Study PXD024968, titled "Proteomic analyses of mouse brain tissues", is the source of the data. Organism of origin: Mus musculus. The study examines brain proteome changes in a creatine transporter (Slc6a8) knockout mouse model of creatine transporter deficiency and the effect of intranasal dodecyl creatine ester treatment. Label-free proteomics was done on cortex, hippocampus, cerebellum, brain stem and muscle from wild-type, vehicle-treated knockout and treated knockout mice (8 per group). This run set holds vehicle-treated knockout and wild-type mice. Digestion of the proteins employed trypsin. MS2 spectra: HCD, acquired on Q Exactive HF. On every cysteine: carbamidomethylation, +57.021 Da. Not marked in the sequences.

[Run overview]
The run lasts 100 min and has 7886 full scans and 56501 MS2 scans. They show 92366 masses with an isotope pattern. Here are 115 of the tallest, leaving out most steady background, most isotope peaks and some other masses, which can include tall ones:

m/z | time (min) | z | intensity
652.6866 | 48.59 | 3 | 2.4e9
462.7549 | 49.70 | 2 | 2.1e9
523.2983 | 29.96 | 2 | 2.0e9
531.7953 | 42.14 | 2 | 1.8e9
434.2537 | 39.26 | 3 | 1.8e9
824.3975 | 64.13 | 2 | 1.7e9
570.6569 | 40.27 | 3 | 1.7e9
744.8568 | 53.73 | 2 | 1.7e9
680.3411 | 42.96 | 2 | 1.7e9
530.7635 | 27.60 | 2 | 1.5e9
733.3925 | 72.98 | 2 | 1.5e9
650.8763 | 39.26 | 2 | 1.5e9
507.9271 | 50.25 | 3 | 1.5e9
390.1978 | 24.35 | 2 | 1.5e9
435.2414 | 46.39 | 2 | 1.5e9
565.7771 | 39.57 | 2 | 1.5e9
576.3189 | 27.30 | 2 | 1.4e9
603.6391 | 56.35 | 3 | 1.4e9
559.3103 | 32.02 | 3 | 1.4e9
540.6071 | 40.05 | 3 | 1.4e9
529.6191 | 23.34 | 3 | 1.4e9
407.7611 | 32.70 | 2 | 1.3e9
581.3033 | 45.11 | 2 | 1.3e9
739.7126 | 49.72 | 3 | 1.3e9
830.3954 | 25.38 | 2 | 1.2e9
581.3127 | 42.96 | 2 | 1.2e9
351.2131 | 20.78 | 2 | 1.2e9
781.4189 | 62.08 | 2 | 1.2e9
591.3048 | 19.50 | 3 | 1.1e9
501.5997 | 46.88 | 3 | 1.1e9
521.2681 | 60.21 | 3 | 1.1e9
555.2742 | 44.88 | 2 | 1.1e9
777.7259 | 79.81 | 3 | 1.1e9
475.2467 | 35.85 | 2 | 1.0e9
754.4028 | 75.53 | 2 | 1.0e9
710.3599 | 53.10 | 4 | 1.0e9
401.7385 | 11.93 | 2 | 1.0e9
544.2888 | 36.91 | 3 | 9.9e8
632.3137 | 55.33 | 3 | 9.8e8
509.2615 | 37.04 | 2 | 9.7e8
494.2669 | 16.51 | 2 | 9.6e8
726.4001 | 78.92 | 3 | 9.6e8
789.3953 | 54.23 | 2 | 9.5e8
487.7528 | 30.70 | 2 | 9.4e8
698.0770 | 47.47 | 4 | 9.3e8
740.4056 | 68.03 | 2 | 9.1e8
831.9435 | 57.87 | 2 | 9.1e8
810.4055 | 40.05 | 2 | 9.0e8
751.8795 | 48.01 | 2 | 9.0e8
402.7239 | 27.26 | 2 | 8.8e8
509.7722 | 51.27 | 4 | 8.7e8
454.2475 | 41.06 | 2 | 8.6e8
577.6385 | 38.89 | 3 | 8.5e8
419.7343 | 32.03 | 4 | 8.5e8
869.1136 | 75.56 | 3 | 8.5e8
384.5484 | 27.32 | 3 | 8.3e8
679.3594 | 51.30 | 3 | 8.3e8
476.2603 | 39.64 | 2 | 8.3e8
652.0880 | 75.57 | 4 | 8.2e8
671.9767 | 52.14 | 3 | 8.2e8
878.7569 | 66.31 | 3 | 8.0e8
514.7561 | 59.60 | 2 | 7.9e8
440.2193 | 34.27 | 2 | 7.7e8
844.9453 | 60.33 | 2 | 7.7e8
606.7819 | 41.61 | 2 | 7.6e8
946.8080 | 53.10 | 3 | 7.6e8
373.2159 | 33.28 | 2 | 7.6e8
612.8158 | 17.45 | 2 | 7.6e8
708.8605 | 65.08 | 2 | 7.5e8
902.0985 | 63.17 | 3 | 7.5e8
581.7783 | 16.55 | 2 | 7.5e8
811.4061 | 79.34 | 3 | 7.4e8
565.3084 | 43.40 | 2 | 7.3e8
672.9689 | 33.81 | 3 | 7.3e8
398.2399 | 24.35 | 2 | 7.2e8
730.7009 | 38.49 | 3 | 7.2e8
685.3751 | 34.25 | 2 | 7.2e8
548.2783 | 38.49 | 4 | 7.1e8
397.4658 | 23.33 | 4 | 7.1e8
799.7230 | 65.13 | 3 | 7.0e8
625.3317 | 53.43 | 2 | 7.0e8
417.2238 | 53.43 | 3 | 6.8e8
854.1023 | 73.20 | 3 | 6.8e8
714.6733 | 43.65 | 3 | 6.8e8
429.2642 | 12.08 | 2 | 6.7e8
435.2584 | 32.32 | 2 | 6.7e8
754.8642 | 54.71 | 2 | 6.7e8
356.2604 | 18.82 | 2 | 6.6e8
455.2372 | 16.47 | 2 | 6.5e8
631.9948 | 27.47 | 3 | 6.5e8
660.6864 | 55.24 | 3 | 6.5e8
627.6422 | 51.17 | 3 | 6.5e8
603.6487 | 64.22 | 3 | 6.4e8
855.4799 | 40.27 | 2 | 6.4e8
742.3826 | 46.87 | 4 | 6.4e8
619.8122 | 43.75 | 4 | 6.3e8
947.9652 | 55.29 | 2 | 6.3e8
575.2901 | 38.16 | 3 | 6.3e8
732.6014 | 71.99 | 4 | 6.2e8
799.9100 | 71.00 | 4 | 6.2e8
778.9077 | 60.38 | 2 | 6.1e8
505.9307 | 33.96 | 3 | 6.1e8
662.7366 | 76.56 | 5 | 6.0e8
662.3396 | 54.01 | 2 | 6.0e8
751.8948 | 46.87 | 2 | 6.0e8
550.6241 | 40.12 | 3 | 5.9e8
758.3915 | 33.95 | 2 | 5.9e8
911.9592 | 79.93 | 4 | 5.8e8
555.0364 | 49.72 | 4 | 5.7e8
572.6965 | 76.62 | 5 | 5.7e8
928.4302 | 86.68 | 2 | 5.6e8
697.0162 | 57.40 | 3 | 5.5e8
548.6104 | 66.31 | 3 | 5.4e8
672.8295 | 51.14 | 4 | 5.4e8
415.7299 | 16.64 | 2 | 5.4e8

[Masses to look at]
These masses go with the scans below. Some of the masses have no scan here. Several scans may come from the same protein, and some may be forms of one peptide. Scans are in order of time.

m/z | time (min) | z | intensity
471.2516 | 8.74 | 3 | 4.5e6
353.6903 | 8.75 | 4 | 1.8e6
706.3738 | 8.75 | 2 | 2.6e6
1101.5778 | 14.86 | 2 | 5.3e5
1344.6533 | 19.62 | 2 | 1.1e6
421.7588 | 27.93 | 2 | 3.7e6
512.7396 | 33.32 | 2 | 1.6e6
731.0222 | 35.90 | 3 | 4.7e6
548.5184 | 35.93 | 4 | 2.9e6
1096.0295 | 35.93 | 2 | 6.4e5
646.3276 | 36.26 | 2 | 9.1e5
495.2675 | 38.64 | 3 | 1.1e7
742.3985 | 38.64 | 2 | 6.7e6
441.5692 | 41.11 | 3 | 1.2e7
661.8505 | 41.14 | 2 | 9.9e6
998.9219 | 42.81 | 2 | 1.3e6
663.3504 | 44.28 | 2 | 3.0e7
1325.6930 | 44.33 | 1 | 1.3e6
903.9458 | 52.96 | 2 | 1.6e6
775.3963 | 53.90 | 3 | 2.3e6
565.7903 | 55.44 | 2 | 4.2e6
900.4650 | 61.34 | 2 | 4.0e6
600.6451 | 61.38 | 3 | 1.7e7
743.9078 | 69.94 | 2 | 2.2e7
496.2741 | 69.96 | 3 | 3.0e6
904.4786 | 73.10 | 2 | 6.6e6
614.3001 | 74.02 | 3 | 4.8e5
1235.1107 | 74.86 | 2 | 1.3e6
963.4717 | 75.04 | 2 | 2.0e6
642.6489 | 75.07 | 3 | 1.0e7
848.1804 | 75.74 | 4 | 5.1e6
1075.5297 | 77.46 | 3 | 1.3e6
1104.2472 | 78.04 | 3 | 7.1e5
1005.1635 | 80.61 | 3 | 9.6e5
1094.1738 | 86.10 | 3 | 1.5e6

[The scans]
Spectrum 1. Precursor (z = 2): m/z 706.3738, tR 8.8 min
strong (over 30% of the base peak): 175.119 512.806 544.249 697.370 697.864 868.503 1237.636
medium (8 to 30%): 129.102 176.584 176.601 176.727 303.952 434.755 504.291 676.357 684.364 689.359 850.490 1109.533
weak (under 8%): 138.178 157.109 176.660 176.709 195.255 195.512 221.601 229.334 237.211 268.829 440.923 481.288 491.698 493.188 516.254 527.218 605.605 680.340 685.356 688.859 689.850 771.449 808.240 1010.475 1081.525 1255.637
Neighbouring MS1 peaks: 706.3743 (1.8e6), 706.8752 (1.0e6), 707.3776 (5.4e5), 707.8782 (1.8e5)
Annotation: 175.119 (y1 +R) | 771.449 (y8) | 868.503 (y9 +P) | 434.755 (y9++) | 512.806 (y10++ +R) | 544.249 (b5) | 1010.475 (b11) | 1109.533 (b12 +V) | 1237.636 (b13 +K) | 157.109 (y1-H2O) | 850.490 (y9-H2O) | 504.291 (y10-NH3++) | 527.218 (b5-NH3) | 516.254 (a5) | 697.370 (precursor-H2O++) | 697.864 (precursor-NH3++)
Ranking:
#1 ASNDRPPGTGGVKR, probability 90%

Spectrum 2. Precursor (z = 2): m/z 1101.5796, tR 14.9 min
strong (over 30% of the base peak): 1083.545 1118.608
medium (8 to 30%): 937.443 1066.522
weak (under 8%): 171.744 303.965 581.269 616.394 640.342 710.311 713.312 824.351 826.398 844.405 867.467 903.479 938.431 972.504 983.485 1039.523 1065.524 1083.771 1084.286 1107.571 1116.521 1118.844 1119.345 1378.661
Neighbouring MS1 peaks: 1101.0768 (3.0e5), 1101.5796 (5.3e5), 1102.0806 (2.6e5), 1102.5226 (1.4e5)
Annotation: none made
Ranking: none found

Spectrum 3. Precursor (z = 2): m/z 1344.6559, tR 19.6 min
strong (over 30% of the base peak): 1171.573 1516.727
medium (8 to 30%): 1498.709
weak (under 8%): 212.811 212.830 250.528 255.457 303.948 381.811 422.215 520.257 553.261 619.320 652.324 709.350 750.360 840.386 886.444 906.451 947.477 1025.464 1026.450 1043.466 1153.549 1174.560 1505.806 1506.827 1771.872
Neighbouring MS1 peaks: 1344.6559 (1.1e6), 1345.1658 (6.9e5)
Annotation: none made
Ranking: no reliable match

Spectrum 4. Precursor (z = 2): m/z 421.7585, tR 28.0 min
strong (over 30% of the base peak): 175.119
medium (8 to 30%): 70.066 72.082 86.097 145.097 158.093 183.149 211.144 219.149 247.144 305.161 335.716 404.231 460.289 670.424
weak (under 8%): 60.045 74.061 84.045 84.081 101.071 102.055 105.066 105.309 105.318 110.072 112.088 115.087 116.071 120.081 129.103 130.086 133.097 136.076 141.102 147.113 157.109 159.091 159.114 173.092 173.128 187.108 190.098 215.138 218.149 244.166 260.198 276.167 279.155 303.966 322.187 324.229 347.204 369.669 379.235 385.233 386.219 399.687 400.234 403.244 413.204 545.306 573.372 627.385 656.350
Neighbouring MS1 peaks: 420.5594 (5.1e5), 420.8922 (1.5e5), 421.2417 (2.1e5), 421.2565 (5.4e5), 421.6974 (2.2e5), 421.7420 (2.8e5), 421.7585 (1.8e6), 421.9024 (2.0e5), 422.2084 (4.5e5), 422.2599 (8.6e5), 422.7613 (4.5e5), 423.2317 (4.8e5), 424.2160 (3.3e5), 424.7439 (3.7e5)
Annotation: 175.119 (y1 +R) | 276.167 (y2 +T) | 347.204 (y3 +A) | 460.289 (y4 +I) | 573.372 (y5 +L) | 670.424 (y6 +P) | 335.716 (y6++) | 173.092 (b2 +TA) | 157.109 (y1-H2O) | 158.093 (y1-NH3) | 74.061 (a1) | 145.097 (a2) | 183.149 (int PL-CO) | 211.144 (int PL) | 324.229 (int PLI) | 70.066 (imm P) | 86.097 (imm L/I) | 112.088 (imm R-NH3)
Ranking:
#1 TAPLIATR, probability 99%

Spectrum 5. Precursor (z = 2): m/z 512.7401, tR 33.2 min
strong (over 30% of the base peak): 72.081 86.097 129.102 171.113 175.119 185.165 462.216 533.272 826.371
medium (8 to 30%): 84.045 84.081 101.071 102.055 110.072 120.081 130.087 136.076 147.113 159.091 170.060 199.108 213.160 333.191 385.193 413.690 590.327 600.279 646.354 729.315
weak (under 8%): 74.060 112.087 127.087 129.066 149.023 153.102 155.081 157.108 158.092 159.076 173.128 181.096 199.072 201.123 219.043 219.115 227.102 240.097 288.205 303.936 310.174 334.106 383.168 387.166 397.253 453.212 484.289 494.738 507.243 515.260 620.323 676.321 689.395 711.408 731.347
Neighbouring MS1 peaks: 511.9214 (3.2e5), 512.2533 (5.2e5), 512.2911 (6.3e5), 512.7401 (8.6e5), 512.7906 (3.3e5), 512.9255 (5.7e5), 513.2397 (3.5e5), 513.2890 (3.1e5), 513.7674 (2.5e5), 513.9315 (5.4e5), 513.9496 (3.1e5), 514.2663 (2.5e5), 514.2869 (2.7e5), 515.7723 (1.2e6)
Annotation: 175.119 (y1 +R) | 453.212 (y3 +YD) | 600.279 (y4 +F) | 729.315 (y5 +E) | 826.371 (y6 +P) | 413.690 (y6++) | 462.216 (y7++ +P) | 199.108 (b2 +TP) | 157.108 (y1-H2O) | 158.092 (y1-NH3) | 181.096 (b2-H2O) | 74.060 (a1) | 171.113 (a2) | 84.045 (imm E-H2O) | 102.055 (imm E) | 112.087 (imm R-NH3) | 120.081 (imm F) | 136.076 (imm Y)
Ranking:
#1 TPPEFYDR, probability 99%

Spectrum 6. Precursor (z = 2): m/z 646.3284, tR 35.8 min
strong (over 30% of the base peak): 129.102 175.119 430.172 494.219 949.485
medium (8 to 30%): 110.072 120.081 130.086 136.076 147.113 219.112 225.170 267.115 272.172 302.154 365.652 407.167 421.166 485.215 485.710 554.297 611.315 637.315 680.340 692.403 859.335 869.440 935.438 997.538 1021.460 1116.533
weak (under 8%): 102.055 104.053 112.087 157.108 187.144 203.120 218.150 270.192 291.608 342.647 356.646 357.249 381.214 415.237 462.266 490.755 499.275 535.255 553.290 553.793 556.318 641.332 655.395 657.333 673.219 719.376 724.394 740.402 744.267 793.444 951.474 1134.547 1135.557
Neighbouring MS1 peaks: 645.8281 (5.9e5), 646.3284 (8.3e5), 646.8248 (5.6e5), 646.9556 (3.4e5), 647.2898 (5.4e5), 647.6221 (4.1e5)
Annotation: 147.113 (y1 +K) | 554.297 (y4 +PYF) | 641.332 (y5 +S) | 740.402 (y6 +V) | 869.440 (y7 +E) | 997.538 (y8 +K) | 499.275 (y8++) | 129.102 (y1-H2O) | 130.086 (y1-NH3) | 490.755 (y8-NH3++) | 267.115 (a2) | 637.315 (precursor-H2O++) | 102.055 (imm E) | 104.053 (imm M) | 120.081 (imm F) | 136.076 (imm Y)
Ranking:
#1 YMKEVSPYFK, probability 90%

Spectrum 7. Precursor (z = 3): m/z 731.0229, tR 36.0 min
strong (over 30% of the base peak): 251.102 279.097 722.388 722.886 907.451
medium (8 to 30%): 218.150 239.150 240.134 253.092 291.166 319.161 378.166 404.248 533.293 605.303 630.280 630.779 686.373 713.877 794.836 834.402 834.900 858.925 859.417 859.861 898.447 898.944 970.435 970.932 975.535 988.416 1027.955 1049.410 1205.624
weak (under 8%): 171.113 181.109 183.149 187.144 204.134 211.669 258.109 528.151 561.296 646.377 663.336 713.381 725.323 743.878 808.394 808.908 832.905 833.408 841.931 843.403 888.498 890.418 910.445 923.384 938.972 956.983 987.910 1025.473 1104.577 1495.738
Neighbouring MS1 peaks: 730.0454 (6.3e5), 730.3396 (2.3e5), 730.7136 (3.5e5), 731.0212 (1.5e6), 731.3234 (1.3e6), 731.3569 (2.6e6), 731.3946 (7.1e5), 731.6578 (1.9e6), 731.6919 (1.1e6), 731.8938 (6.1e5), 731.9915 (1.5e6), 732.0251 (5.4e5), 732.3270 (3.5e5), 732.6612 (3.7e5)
Annotation: 319.161 (y3 +GDK) | 561.296 (y5 +NK) | 743.878 (y13++) | 808.394 (y14++ +E) | 858.925 (y15++ +T) | 907.451 (y16++ +P) | 605.303 (y16+++) | 956.983 (y17++ +V) | 279.097 (b2 +DY) | 378.166 (b3 +V) | 898.447 (y16-H2O++) | 898.944 (y16-NH3++) | 251.102 (a2)
Ranking:
#1 DYVPTEDSPRLEVENKGDK, probability 90%

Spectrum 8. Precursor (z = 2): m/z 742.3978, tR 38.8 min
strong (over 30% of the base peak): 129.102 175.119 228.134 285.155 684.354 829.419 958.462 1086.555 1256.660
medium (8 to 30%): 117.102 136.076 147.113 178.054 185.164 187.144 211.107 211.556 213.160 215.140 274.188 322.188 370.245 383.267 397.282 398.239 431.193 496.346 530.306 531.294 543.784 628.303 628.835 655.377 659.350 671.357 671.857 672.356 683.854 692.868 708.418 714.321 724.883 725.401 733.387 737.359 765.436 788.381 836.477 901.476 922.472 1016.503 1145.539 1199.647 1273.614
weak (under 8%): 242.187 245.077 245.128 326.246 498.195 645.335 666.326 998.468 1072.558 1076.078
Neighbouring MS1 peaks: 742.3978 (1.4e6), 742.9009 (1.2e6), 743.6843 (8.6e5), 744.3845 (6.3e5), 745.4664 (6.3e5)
Annotation: 175.119 (y1 +R) | 322.188 (y2 +F) | 671.357 (y5 +SYV) | 829.419 (y7 +GT) | 958.462 (y8 +E) | 1086.555 (y9 +K) | 543.784 (y9++) | 1199.647 (y10 +L) | 1256.660 (y11 +G) | 628.835 (y11++) | 692.868 (y12++ +Q) | 228.134 (b2 +VQ) | 285.155 (b3 +G) | 398.239 (b4 +L) | 655.377 (b6 +KE) | 683.854 (y12-H2O++) | 684.354 (y12-NH3++) | 211.107 (b2-NH3) | 370.245 (a4) | 733.387 (precursor-H2O++) | 242.187 (int LK) | 136.076 (imm Y)
Ranking:
#1 VQGLKEGTSYVFR, probability 99%

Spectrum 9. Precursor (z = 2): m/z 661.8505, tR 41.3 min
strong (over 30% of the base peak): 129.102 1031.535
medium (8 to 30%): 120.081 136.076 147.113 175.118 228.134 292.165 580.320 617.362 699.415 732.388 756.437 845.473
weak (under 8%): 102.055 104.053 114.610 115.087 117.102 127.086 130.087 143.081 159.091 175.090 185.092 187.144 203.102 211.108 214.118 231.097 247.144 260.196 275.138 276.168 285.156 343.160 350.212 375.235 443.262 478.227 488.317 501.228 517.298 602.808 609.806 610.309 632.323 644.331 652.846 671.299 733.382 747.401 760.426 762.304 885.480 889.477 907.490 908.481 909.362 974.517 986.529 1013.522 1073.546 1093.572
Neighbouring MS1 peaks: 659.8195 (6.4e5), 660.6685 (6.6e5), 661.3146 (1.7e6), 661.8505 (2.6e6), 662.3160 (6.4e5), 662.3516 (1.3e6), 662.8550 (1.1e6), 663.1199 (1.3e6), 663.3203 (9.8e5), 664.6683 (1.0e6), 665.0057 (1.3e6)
Annotation: 175.118 (y1 +R) | 488.317 (y4 +SLL) | 617.362 (y5 +E) | 732.388 (y6 +D) | 845.473 (y7 +L) | 974.517 (y8 +E) | 1031.535 (y9 +G) | 580.320 (y10++ +K) | 292.165 (b2 +YK) | 478.227 (b4 +GE) | 1013.522 (y9-H2O) | 275.138 (b2-NH3) | 652.846 (precursor-H2O++) | 102.055 (imm E) | 136.076 (imm Y)
Ranking:
#1 YKGELDESLLR, probability 99%
Apparently also in the isolation window: AADKDTCFSTEGPNLVTR/3 at m/z 661.32, with 143.081 (b2) | 276.168 (y2) | 375.235 (y3) | 501.228 (b5) | 699.415 (y6) | 756.437 (y7) | 762.304 (b7) | 885.480 (y8) | 986.529 (y9)

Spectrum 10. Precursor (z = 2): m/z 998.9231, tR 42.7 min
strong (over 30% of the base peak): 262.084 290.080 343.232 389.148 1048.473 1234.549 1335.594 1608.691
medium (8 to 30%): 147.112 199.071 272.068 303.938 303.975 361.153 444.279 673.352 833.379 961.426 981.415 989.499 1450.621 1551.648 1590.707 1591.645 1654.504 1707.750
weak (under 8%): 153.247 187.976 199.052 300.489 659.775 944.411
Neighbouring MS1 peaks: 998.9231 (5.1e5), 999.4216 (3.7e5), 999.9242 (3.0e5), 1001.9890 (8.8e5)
Annotation: 147.112 (y1 +K) | 343.232 (y3 +PV) | 444.279 (y4 +T) | 673.352 (y6 +ND) | 833.379 (y7 +C) | 1048.473 (y9 +SQ) | 1234.549 (y10 +W) | 1335.594 (y11 +T) | 1450.621 (y12 +D) | 1608.691 (y14 +GT) | 1707.750 (y15 +V) | 290.080 (b2 +CE) | 389.148 (b3 +V) | 944.411 (y8-NH3) | 272.068 (b2-H2O) | 262.084 (a2) | 361.153 (a3)
Ranking:
#1 CEVGTDTWSQCNDTPVK, probability 99%

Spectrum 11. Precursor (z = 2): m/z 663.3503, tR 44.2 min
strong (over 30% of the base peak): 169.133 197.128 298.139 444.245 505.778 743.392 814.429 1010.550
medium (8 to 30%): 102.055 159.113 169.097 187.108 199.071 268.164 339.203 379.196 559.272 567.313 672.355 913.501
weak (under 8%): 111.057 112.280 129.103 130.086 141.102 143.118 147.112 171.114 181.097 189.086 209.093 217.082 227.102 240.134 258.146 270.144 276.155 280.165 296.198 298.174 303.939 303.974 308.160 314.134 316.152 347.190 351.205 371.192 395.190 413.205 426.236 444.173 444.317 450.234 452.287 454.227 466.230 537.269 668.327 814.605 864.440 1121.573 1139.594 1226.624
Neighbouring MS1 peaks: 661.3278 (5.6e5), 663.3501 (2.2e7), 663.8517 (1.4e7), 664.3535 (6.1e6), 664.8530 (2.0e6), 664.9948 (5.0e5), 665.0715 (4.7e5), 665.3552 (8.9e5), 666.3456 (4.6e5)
Annotation: 147.112 (y1 +K) | 276.155 (y2 +E) | 347.190 (y3 +A) | 444.245 (y4 +P) | 559.272 (y5 +D) | 672.355 (y6 +L) | 743.392 (y7 +A) | 814.429 (y8 +A) | 913.501 (y9 +V) | 1010.550 (y10 +P) | 505.778 (y10++) | 1139.594 (y11 +E) | 1226.624 (y12 +S) | 187.108 (b2 +VS) | 316.152 (b3 +E) | 413.205 (b4 +P) | 129.103 (y1-H2O) | 130.086 (y1-NH3) | 258.146 (y2-H2O) | 426.236 (y4-H2O) | 1121.573 (y11-H2O) | 169.097 (b2-H2O) | 298.139 (b3-H2O) | 395.190 (b4-H2O) | 864.440 (b9-H2O) | 159.113 (a2) | 143.118 (int VA-CO) | 169.133 (int PV-CO) | 171.114 (int VA) | 189.086 (int SE-CO) | 197.128 (int PV) | 199.071 (int SE-H2O) | 209.093 (int EP-H2O) | 217.082 (int SE) | 227.102 (int EP) | 268.164 (int PVA) | 314.134 (int SEP) | 339.203 (int PVAA) | 371.192 (int AALD) | 452.287 (int PVAAL) | 567.313 (int PVAALD) | 102.055 (imm E)
Ranking:
#1 VSEPVAALDPAEK, probability 99%

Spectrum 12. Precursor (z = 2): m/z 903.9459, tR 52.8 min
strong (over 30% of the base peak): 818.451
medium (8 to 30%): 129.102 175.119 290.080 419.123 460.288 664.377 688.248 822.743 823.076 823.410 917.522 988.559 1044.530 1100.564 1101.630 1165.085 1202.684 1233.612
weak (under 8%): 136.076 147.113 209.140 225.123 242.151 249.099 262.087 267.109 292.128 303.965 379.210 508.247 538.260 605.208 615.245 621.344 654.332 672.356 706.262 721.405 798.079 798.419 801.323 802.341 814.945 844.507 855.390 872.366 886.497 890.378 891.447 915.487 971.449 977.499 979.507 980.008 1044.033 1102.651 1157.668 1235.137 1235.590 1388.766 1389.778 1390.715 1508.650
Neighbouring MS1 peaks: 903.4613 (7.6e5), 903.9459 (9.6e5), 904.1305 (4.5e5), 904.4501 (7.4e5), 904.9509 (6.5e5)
Annotation: 147.113 (y1 +K) | 664.377 (y6) | 721.405 (y7 +G) | 818.451 (y8 +P) | 917.522 (y9 +V) | 988.559 (y10 +A) | 1101.630 (y11 +I) | 1202.684 (y12 +T) | 1388.766 (y13 +W) | 290.080 (b2 +CE) | 419.123 (b3 +E) | 605.208 (b4 +W) | 706.262 (b5 +T) | 890.378 (b7 +IA) | 129.102 (y1-H2O) | 688.248 (b5-H2O) | 801.323 (b6-H2O) | 872.366 (b7-H2O) | 262.087 (a2) | 1389.778 (y13 M+1)
Ranking:
#1 CEEWTIAVPGPPHSVK, probability 99%

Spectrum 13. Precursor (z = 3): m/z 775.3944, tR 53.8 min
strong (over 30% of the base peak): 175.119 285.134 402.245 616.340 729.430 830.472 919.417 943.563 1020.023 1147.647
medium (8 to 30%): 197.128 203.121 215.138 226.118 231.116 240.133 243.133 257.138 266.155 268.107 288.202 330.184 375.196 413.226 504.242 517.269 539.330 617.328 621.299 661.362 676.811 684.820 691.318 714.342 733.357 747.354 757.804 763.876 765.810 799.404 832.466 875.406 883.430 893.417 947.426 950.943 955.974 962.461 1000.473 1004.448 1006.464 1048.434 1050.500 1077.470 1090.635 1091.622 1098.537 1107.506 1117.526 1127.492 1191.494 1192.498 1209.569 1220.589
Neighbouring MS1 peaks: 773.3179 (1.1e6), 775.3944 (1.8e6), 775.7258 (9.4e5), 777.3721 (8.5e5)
Annotation: 175.119 (y1 +R) | 266.155 (y4++ +AER) | 621.299 (y10++) | 714.342 (y12++ +SV) | 763.876 (y13++ +V) | 893.417 (y15++ +CV) | 950.943 (y16++ +D) | 1000.473 (y17++ +V) | 1098.537 (y19++ +PV) | 1127.492 (y9-NH3)
Ranking:
#1 KPVVDCVVSVPSFYTDAERR, probability 90%
Apparently also in the isolation window: FHKFDEDEKGFITIVDVQR/3 at m/z 775.06, with 285.134 (b2) | 402.245 (y3) | 413.226 (b3) | 517.269 (y4) | 616.340 (y5) | 830.472 (y7) | 1048.434 (b8) | 1147.647 (y10)

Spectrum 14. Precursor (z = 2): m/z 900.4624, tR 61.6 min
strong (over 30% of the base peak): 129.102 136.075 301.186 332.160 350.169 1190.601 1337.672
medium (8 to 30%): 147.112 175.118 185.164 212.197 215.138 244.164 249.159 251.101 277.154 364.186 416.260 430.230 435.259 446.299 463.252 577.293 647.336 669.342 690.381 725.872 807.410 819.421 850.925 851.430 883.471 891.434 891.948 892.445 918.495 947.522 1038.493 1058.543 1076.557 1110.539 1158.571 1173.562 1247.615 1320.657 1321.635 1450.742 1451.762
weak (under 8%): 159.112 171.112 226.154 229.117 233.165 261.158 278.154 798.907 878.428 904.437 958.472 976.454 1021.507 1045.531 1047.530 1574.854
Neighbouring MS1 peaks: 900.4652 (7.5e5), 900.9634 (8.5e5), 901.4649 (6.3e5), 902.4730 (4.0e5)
Annotation: 147.112 (y1 +K) | 244.164 (y2 +P) | 301.186 (y3 +G) | 430.230 (y4 +E) | 577.293 (y5 +F) | 690.381 (y6 +I) | 819.421 (y7 +E) | 947.522 (y8 +K) | 1076.557 (y9 +E) | 1190.601 (y10 +N) | 1337.672 (y11 +F) | 669.342 (y11++) | 1450.742 (y12 +I) | 725.872 (y12++) | 807.410 (y13++ +Y) | 850.925 (y14++ +S) | 350.169 (b3 +VSY) | 463.252 (b4 +I) | 1110.539 (b9) | 129.102 (y1-H2O) | 226.154 (y2-H2O) | 1058.543 (y9-H2O) | 1173.562 (y10-NH3) | 1320.657 (y11-NH3) | 798.907 (y13-NH3++) | 332.160 (b3-H2O) | 159.112 (a2) | 435.259 (a4) | 891.948 (precursor-NH3++) | 233.165 (int IF-CO) | 249.159 (int YI-CO) | 251.101 (int SY) | 261.158 (int IF) | 277.154 (int YI) | 364.186 (int SYI) | 136.075 (imm Y) | 851.430 (y14++ M+1) | 892.445 (precursor-NH3++ M+1)
Ranking:
#1 VSYIFNEKEIFEGPK, probability 99%

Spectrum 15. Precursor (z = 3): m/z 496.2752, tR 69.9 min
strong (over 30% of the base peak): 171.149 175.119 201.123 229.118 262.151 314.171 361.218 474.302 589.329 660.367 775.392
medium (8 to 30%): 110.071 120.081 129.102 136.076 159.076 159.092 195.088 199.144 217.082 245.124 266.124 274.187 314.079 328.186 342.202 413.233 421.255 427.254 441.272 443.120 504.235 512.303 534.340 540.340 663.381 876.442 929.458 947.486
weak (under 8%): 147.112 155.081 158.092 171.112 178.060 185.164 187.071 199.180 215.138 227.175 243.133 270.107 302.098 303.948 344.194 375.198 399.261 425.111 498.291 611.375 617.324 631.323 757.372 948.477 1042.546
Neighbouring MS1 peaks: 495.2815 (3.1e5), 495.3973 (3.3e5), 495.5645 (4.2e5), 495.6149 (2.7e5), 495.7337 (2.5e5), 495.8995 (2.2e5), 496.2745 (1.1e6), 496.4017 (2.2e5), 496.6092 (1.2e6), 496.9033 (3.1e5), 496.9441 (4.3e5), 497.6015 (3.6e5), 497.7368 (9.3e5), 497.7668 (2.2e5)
Annotation: 175.119 (y1 +R) | 262.151 (y2 +S) | 361.218 (y3 +V) | 474.302 (y4 +I) | 589.329 (y5 +D) | 660.367 (y6 +A) | 775.392 (y7 +D) | 876.442 (y8 +T) | 947.486 (y9 +A) | 199.144 (b2 +VV) | 314.171 (b3 +D) | 427.254 (b4 +L) | 540.340 (b5 +L) | 611.375 (b6 +A) | 158.092 (y1-NH3) | 245.124 (y2-NH3) | 344.194 (y3-NH3) | 929.458 (y9-H2O) | 1042.546 (y10-H2O) | 171.149 (a2) | 399.261 (a4) | 159.076 (int DA-CO) | 187.071 (int DA) | 199.180 (int LL-CO) | 201.123 (int DL-CO) | 217.082 (int TD) | 227.175 (int LL) | 229.118 (int DL) | 302.098 (int DAD) | 328.186 (int VDL) | 342.202 (int DLL) | 441.272 (int VDLL)
Ranking:
#1 VVDLLATDADIVSR, probability 99%

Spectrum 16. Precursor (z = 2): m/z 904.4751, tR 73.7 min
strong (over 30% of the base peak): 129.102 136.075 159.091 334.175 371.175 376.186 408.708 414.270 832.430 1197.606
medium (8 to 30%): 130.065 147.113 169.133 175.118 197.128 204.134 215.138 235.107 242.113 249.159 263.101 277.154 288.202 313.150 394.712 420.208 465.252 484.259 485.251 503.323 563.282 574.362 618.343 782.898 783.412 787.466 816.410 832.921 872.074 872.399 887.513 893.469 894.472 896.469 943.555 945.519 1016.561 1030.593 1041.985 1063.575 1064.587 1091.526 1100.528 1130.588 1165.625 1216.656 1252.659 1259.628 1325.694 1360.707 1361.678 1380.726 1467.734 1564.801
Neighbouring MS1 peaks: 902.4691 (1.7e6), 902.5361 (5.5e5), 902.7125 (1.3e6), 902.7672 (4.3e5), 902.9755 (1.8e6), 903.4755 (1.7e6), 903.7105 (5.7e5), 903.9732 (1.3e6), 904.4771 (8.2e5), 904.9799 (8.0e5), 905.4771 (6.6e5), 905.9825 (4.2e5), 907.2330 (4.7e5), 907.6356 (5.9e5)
Annotation: 147.113 (y1 +K) | 420.208 (y4 +DAS) | 618.343 (y6 +VV) | 887.513 (y9 +GLV) | 1130.588 (y11 +DQ) | 277.154 (b2 +YL) | 334.175 (b3 +G) | 129.102 (y1-H2O) | 249.159 (a2) | 136.075 (imm Y)
Ranking:
#1 YLGLTEDQGLVVVDASK as its M+1 isotope, probability 90%

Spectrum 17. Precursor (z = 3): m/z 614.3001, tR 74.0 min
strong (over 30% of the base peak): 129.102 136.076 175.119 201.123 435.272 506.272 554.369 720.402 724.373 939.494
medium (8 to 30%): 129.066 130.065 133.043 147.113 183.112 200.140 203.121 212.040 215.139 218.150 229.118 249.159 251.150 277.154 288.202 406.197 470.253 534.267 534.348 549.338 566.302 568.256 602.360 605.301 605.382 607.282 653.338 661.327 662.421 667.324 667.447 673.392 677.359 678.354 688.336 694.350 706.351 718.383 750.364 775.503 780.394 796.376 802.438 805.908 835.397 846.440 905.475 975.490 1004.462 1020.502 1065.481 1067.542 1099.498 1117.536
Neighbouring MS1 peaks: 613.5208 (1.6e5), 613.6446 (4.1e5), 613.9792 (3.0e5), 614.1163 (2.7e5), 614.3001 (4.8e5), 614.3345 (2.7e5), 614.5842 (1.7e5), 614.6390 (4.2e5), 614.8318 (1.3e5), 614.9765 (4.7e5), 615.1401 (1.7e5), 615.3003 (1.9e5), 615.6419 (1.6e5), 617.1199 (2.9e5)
Annotation: 175.119 (y1 +R) | 288.202 (y2 +L) | 435.272 (y3 +F) | 534.348 (y4 +V) | 605.382 (y5 +A) | 720.402 (y6 +D) | 905.475 (y8 +GQ) | 1020.502 (y9 +D) | 277.154 (b2 +YL) | 406.197 (b3 +E) | 750.364 (b6 +ICA) | 249.159 (a2) | 133.043 (imm C(cam)) | 136.076 (imm Y)
Ranking:
#1 YLEICAADGQDAVFLR, probability 99%
Apparently also in the isolation window: KFDLNSPWEAFPAYR/3 at m/z 614.30, with 506.272 (y4) | 653.338 (y5) | 724.373 (y6) | 1117.536 (b9)

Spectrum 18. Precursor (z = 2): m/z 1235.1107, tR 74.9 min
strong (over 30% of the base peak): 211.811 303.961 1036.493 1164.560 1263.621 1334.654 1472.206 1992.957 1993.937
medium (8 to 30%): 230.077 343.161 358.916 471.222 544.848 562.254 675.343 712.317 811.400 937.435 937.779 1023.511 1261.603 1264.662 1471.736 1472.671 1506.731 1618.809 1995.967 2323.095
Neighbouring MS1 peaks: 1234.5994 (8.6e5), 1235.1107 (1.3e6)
Annotation: none made
Ranking: no confident match

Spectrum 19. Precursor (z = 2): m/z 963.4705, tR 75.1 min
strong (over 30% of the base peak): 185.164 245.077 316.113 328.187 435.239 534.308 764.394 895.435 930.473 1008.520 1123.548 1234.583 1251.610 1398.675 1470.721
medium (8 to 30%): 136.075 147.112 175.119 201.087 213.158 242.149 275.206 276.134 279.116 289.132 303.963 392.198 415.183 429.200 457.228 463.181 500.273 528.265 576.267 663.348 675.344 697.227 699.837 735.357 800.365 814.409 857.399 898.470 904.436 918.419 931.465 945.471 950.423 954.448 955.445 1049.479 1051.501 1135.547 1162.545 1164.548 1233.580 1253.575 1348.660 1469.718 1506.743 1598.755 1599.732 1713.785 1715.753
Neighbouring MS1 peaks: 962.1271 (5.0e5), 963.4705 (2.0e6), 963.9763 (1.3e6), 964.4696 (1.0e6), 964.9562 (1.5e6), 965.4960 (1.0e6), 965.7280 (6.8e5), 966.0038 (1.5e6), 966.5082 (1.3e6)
Annotation: 147.112 (y1 +K) | 275.206 (y2 +K) | 435.239 (y3 +C) | 534.308 (y4 +V) | 663.348 (y5 +E) | 764.394 (y6 +T) | 895.435 (y7 +M) | 1008.520 (y8 +L) | 1123.548 (y9 +D) | 1251.610 (y10 +Q) | 1398.675 (y11 +F) | 699.837 (y11++) | 1469.718 (y12 +A) | 735.357 (y12++) | 1598.755 (y13 +E) | 1713.785 (y14 +D) | 857.399 (y14++) | 213.158 (b2 +LV) | 328.187 (b3 +D) | 457.228 (b4 +E) | 528.265 (b5 +A) | 918.419 (b8 +FQD) | 1162.545 (b10 +LM) | 1233.580 (y10-H2O) | 1234.583 (y10-NH3) | 185.164 (a2) | 500.273 (a5) | 201.087 (int EA) | 245.077 (int DE) | 276.134 (int FQ) | 289.132 (int CK) | 316.113 (int DEA) | 415.183 (int VDEA) | 463.181 (int DEAF) | 1470.721 (y12 M+1)
Ranking:
#1 LVDEAFQDLMTEVCKK, probability 99%

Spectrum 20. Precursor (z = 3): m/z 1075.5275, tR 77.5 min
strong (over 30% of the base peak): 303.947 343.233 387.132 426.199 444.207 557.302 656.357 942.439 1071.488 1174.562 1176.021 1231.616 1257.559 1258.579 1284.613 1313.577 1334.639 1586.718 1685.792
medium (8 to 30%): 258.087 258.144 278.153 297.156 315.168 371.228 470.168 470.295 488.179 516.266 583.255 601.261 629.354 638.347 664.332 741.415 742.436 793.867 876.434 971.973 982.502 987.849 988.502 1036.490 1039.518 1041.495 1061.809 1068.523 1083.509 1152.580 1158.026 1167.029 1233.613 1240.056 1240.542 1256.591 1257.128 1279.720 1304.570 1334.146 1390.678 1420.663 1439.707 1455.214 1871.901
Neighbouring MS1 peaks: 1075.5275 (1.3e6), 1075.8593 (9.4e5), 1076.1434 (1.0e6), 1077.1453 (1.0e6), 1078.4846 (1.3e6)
Annotation: 343.233 (y3 +PVK) | 942.439 (y8) | 1071.488 (y9 +E) | 1257.559 (y10 +W) | 1586.718 (y14) | 793.867 (y14++) | 1685.792 (y15 +V) | 1871.901 (y17 +SV) | 971.973 (y18++ +A) | 1036.490 (y19++ +E) | 1174.562 (y21++ +YI) | 1284.613 (y23++ +GY) | 1334.146 (y24++ +V) | 1390.678 (y25++ +L) | 1455.214 (y26++ +E) | 315.168 (b3 +DAK) | 444.207 (b4 +E) | 557.302 (b5 +L) | 656.357 (b6 +V) | 876.434 (b8 +GY) | 1039.518 (b9 +Y) | 1152.580 (b10 +I) | 1439.707 (b13 +EAS) | 1240.542 (y10-NH3) | 297.156 (b3-H2O) | 426.199 (b4-H2O) | 638.347 (b6-H2O) | 1334.639 (b12-H2O) | 1068.523 (b20-NH3++) | 258.144 (int KE) | 371.228 (int KEL) | 387.132 (int EPC) | 470.295 (int KELV)
Ranking:
#1 DAKELVGYYIEASVVGSGKWEPCNNNPVK as its M+1 isotope, probability 99%

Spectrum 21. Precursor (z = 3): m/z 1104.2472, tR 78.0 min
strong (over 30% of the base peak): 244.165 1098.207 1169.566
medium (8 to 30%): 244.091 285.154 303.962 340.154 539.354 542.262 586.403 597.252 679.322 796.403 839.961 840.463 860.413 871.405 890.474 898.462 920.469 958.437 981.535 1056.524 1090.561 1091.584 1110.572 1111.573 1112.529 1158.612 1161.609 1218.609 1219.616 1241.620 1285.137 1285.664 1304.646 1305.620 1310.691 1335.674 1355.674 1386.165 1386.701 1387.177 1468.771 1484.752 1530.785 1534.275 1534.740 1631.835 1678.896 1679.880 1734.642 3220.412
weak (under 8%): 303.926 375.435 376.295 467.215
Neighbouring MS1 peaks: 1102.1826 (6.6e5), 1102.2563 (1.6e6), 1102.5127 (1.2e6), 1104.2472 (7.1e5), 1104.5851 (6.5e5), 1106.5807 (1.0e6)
Annotation: 244.165 (y2 +PK) | 539.354 (y5 +PVV) | 1090.561 (y10) | 1355.674 (y12 +HQ) | 1468.771 (y13 +L) | 1678.896 (y15 +PL) | 839.961 (y15++) | 890.474 (y16++ +T) | 285.154 (b3 +GNL) | 542.262 (b5 +EQ) | 898.462 (b8 +VKE) | 1530.785 (b13) | 1631.835 (b14 +T) | 1110.572 (b19++) | 1304.646 (b23++) | 840.463 (y15++ M+1)
Ranking:
#1 GNLEQVKEYQDLLTPLLHQTTEGYPVVPK as its M+1 isotope, probability 85%

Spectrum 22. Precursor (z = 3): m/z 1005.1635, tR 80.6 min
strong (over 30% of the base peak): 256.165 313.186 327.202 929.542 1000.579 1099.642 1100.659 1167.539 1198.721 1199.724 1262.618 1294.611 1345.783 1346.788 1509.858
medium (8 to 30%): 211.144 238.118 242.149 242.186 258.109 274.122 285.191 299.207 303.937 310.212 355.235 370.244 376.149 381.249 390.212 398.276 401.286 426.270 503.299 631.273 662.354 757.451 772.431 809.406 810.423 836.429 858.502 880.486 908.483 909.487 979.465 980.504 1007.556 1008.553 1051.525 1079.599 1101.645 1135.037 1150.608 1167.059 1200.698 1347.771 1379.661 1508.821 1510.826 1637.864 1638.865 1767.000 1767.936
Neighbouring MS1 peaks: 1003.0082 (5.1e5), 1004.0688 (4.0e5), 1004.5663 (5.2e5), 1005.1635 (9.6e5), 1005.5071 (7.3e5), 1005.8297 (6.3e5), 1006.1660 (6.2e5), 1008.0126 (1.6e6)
Annotation: 390.212 (y3 +GWK) | 503.299 (y4 +L) | 836.429 (y7 +SM(+15.99)V) | 979.465 (y16++) | 1167.059 (y19++ +PYD) | 1294.611 (y22++ +PSA) | 1379.661 (y24++ +AV) | 256.165 (b3 +AAI) | 327.202 (b4 +A) | 426.270 (b5 +V) | 772.431 (y7-CH4SO) | 299.207 (a4) | 398.276 (a5) | 355.235 (int AIAV) | 376.149 (int PYD) | 381.249 (int IAVP) | 631.273 (int PSAPYD)
Ranking:
#1 AAIAVPSAPYDITCLESFRDSM(+15.99)VLGWK, probability 90%
Apparently also in the isolation window: LKQEYFVVAATLQDIIR/2 at m/z 1004.07, with 242.186 (b2) | 370.244 (b3) | 401.286 (y3) | 757.451 (y6) | 858.502 (y7) | 908.483 (b7) | 929.542 (y8) | 1000.579 (y9) | 1007.556 (b8) | 1099.642 (y10) | 1345.783 (y12)

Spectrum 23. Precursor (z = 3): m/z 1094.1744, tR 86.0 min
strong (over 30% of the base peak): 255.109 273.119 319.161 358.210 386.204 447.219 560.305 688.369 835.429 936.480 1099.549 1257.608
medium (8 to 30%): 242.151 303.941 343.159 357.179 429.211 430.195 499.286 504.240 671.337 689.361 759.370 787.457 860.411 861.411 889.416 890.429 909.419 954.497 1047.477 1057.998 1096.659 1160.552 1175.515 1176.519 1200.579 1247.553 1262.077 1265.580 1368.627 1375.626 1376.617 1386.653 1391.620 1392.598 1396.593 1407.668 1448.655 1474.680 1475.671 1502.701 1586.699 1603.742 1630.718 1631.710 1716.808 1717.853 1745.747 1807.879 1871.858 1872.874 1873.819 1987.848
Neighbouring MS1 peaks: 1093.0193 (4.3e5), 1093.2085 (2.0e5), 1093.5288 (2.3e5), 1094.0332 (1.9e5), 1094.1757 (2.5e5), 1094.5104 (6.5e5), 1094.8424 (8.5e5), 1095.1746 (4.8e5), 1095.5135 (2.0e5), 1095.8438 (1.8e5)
Annotation: 319.161 (y3 +DGK) | 447.219 (y4 +Q) | 560.305 (y5 +I) | 688.369 (y6 +Q) | 835.429 (y7 +F) | 936.480 (y8 +T) | 1099.549 (y9 +Y) | 1200.579 (y10 +T) | 1257.608 (y11 +G) | 1386.653 (y12 +E) | 1630.718 (y14 +ED) | 1745.747 (y15 +D) | 1873.819 (y16 +Q) | 1057.998 (y18++ +KL) | 1391.620 (y23++) | 273.119 (b3 +NTG) | 386.204 (b4 +I) | 499.286 (b5 +I) | 759.370 (b7 +EM) | 890.429 (b15++) | 429.211 (y4-H2O) | 430.195 (y4-NH3) | 671.337 (y6-NH3) | 1368.627 (y12-H2O) | 255.109 (b3-H2O) | 889.416 (b8-NH3) | 358.210 (a4) | 242.151 (int LQ) | 357.179 (int LQD) | 1631.710 (y14 M+1)
Ranking:
#1 NTGIIEMFMEKLQDEDEGTYTFQIQDGK, probability 99%
Apparently also in the isolation window: NDLQLQVQAEADGLADAEER/2 at m/z 1093.02, with 343.159 (b3) | 504.240 (y4) | 860.411 (y8) | 1175.515 (y11)

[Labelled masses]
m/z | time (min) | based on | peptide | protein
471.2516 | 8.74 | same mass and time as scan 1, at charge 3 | ASNDRPPGTGGVKR | Adss1
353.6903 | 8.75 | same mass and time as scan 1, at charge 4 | ASNDRPPGTGGVKR | Adss1
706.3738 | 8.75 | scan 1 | ASNDRPPGTGGVKR | Adss1
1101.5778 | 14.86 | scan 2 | no label | -
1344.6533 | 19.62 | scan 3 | no label | -
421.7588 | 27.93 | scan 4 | TAPLIATR | a variant or close relative of Snta1
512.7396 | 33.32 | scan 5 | TPPEFYDR | Phkb
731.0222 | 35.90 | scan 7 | DYVPTEDSPRLEVENKGDK | Myom1
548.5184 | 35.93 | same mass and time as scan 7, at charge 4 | DYVPTEDSPRLEVENKGDK | Myom1
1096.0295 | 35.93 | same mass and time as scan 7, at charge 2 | DYVPTEDSPRLEVENKGDK | Myom1
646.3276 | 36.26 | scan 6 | YMKEVSPYFK | Snta1
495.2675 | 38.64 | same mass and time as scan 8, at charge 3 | VQGLKEGTSYVFR | Myom1
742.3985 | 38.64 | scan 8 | VQGLKEGTSYVFR | Myom1
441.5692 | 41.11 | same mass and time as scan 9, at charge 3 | YKGELDESLLR | Myom1
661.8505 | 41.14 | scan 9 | YKGELDESLLR | Myom1
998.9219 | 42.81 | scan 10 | CEVGTDTWSQCNDTPVK | Myom1
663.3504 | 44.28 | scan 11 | VSEPVAALDPAEK | Myom1
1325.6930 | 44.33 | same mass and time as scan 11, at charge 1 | VSEPVAALDPAEK | Myom1
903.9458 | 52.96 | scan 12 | CEEWTIAVPGPPHSVK | Myom1
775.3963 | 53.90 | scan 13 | KPVVDCVVSVPSFYTDAERR | Hspa4
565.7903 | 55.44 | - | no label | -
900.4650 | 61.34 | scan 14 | VSYIFNEKEIFEGPK | Myom1
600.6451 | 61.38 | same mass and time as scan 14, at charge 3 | VSYIFNEKEIFEGPK | Myom1
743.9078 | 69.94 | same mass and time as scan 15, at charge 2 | VVDLLATDADIVSR | Adss1
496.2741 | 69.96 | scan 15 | VVDLLATDADIVSR | Adss1
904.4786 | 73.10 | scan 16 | YLGLTEDQGLVVVDASK as its M+1 isotope | Ryr1
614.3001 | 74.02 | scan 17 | YLEICAADGQDAVFLR | Snta1
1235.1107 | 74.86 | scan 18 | no label | -
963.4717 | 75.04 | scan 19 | LVDEAFQDLMTEVCKK | Myom1
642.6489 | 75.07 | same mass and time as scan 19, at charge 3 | LVDEAFQDLMTEVCKK | Myom1
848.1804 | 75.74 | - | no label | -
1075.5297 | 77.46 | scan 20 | DAKELVGYYIEASVVGSGKWEPCNNNPVK as its M+1 isotope | Myom1
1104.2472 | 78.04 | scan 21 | GNLEQVKEYQDLLTPLLHQTTEGYPVVPK as its M+1 isotope | Phkb
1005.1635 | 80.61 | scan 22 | AAIAVPSAPYDITCLESFRDSM(+15.99)VLGWK | a variant or close relative of Myom1
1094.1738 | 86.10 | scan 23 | NTGIIEMFMEKLQDEDEGTYTFQIQDGK | Myom1

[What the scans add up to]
- Scans 1 and 15: 2 peptides of Adenylosuccinate synthetase isozyme 1 (Adss1, P28650). These scans cover residues 6-19 and 49-62 of its 457 residues.
- Scans 4, 6 and 17: 3 peptides of Alpha-1-syntrophin (Snta1, Q61234) or of its close relatives.
- Scans 5 and 21: 2 peptides of Phosphorylase b kinase regulatory subunit beta (Phkb, Q7TSH2). These scans cover residues 372-400 and 929-936 of its 1085 residues.
- Scans 7, 8, 9, 10, 11, 12, 14, 19, 20, 22 and 23: 11 peptides of Myomesin-1 (Myom1, Q62234) or of its close relatives.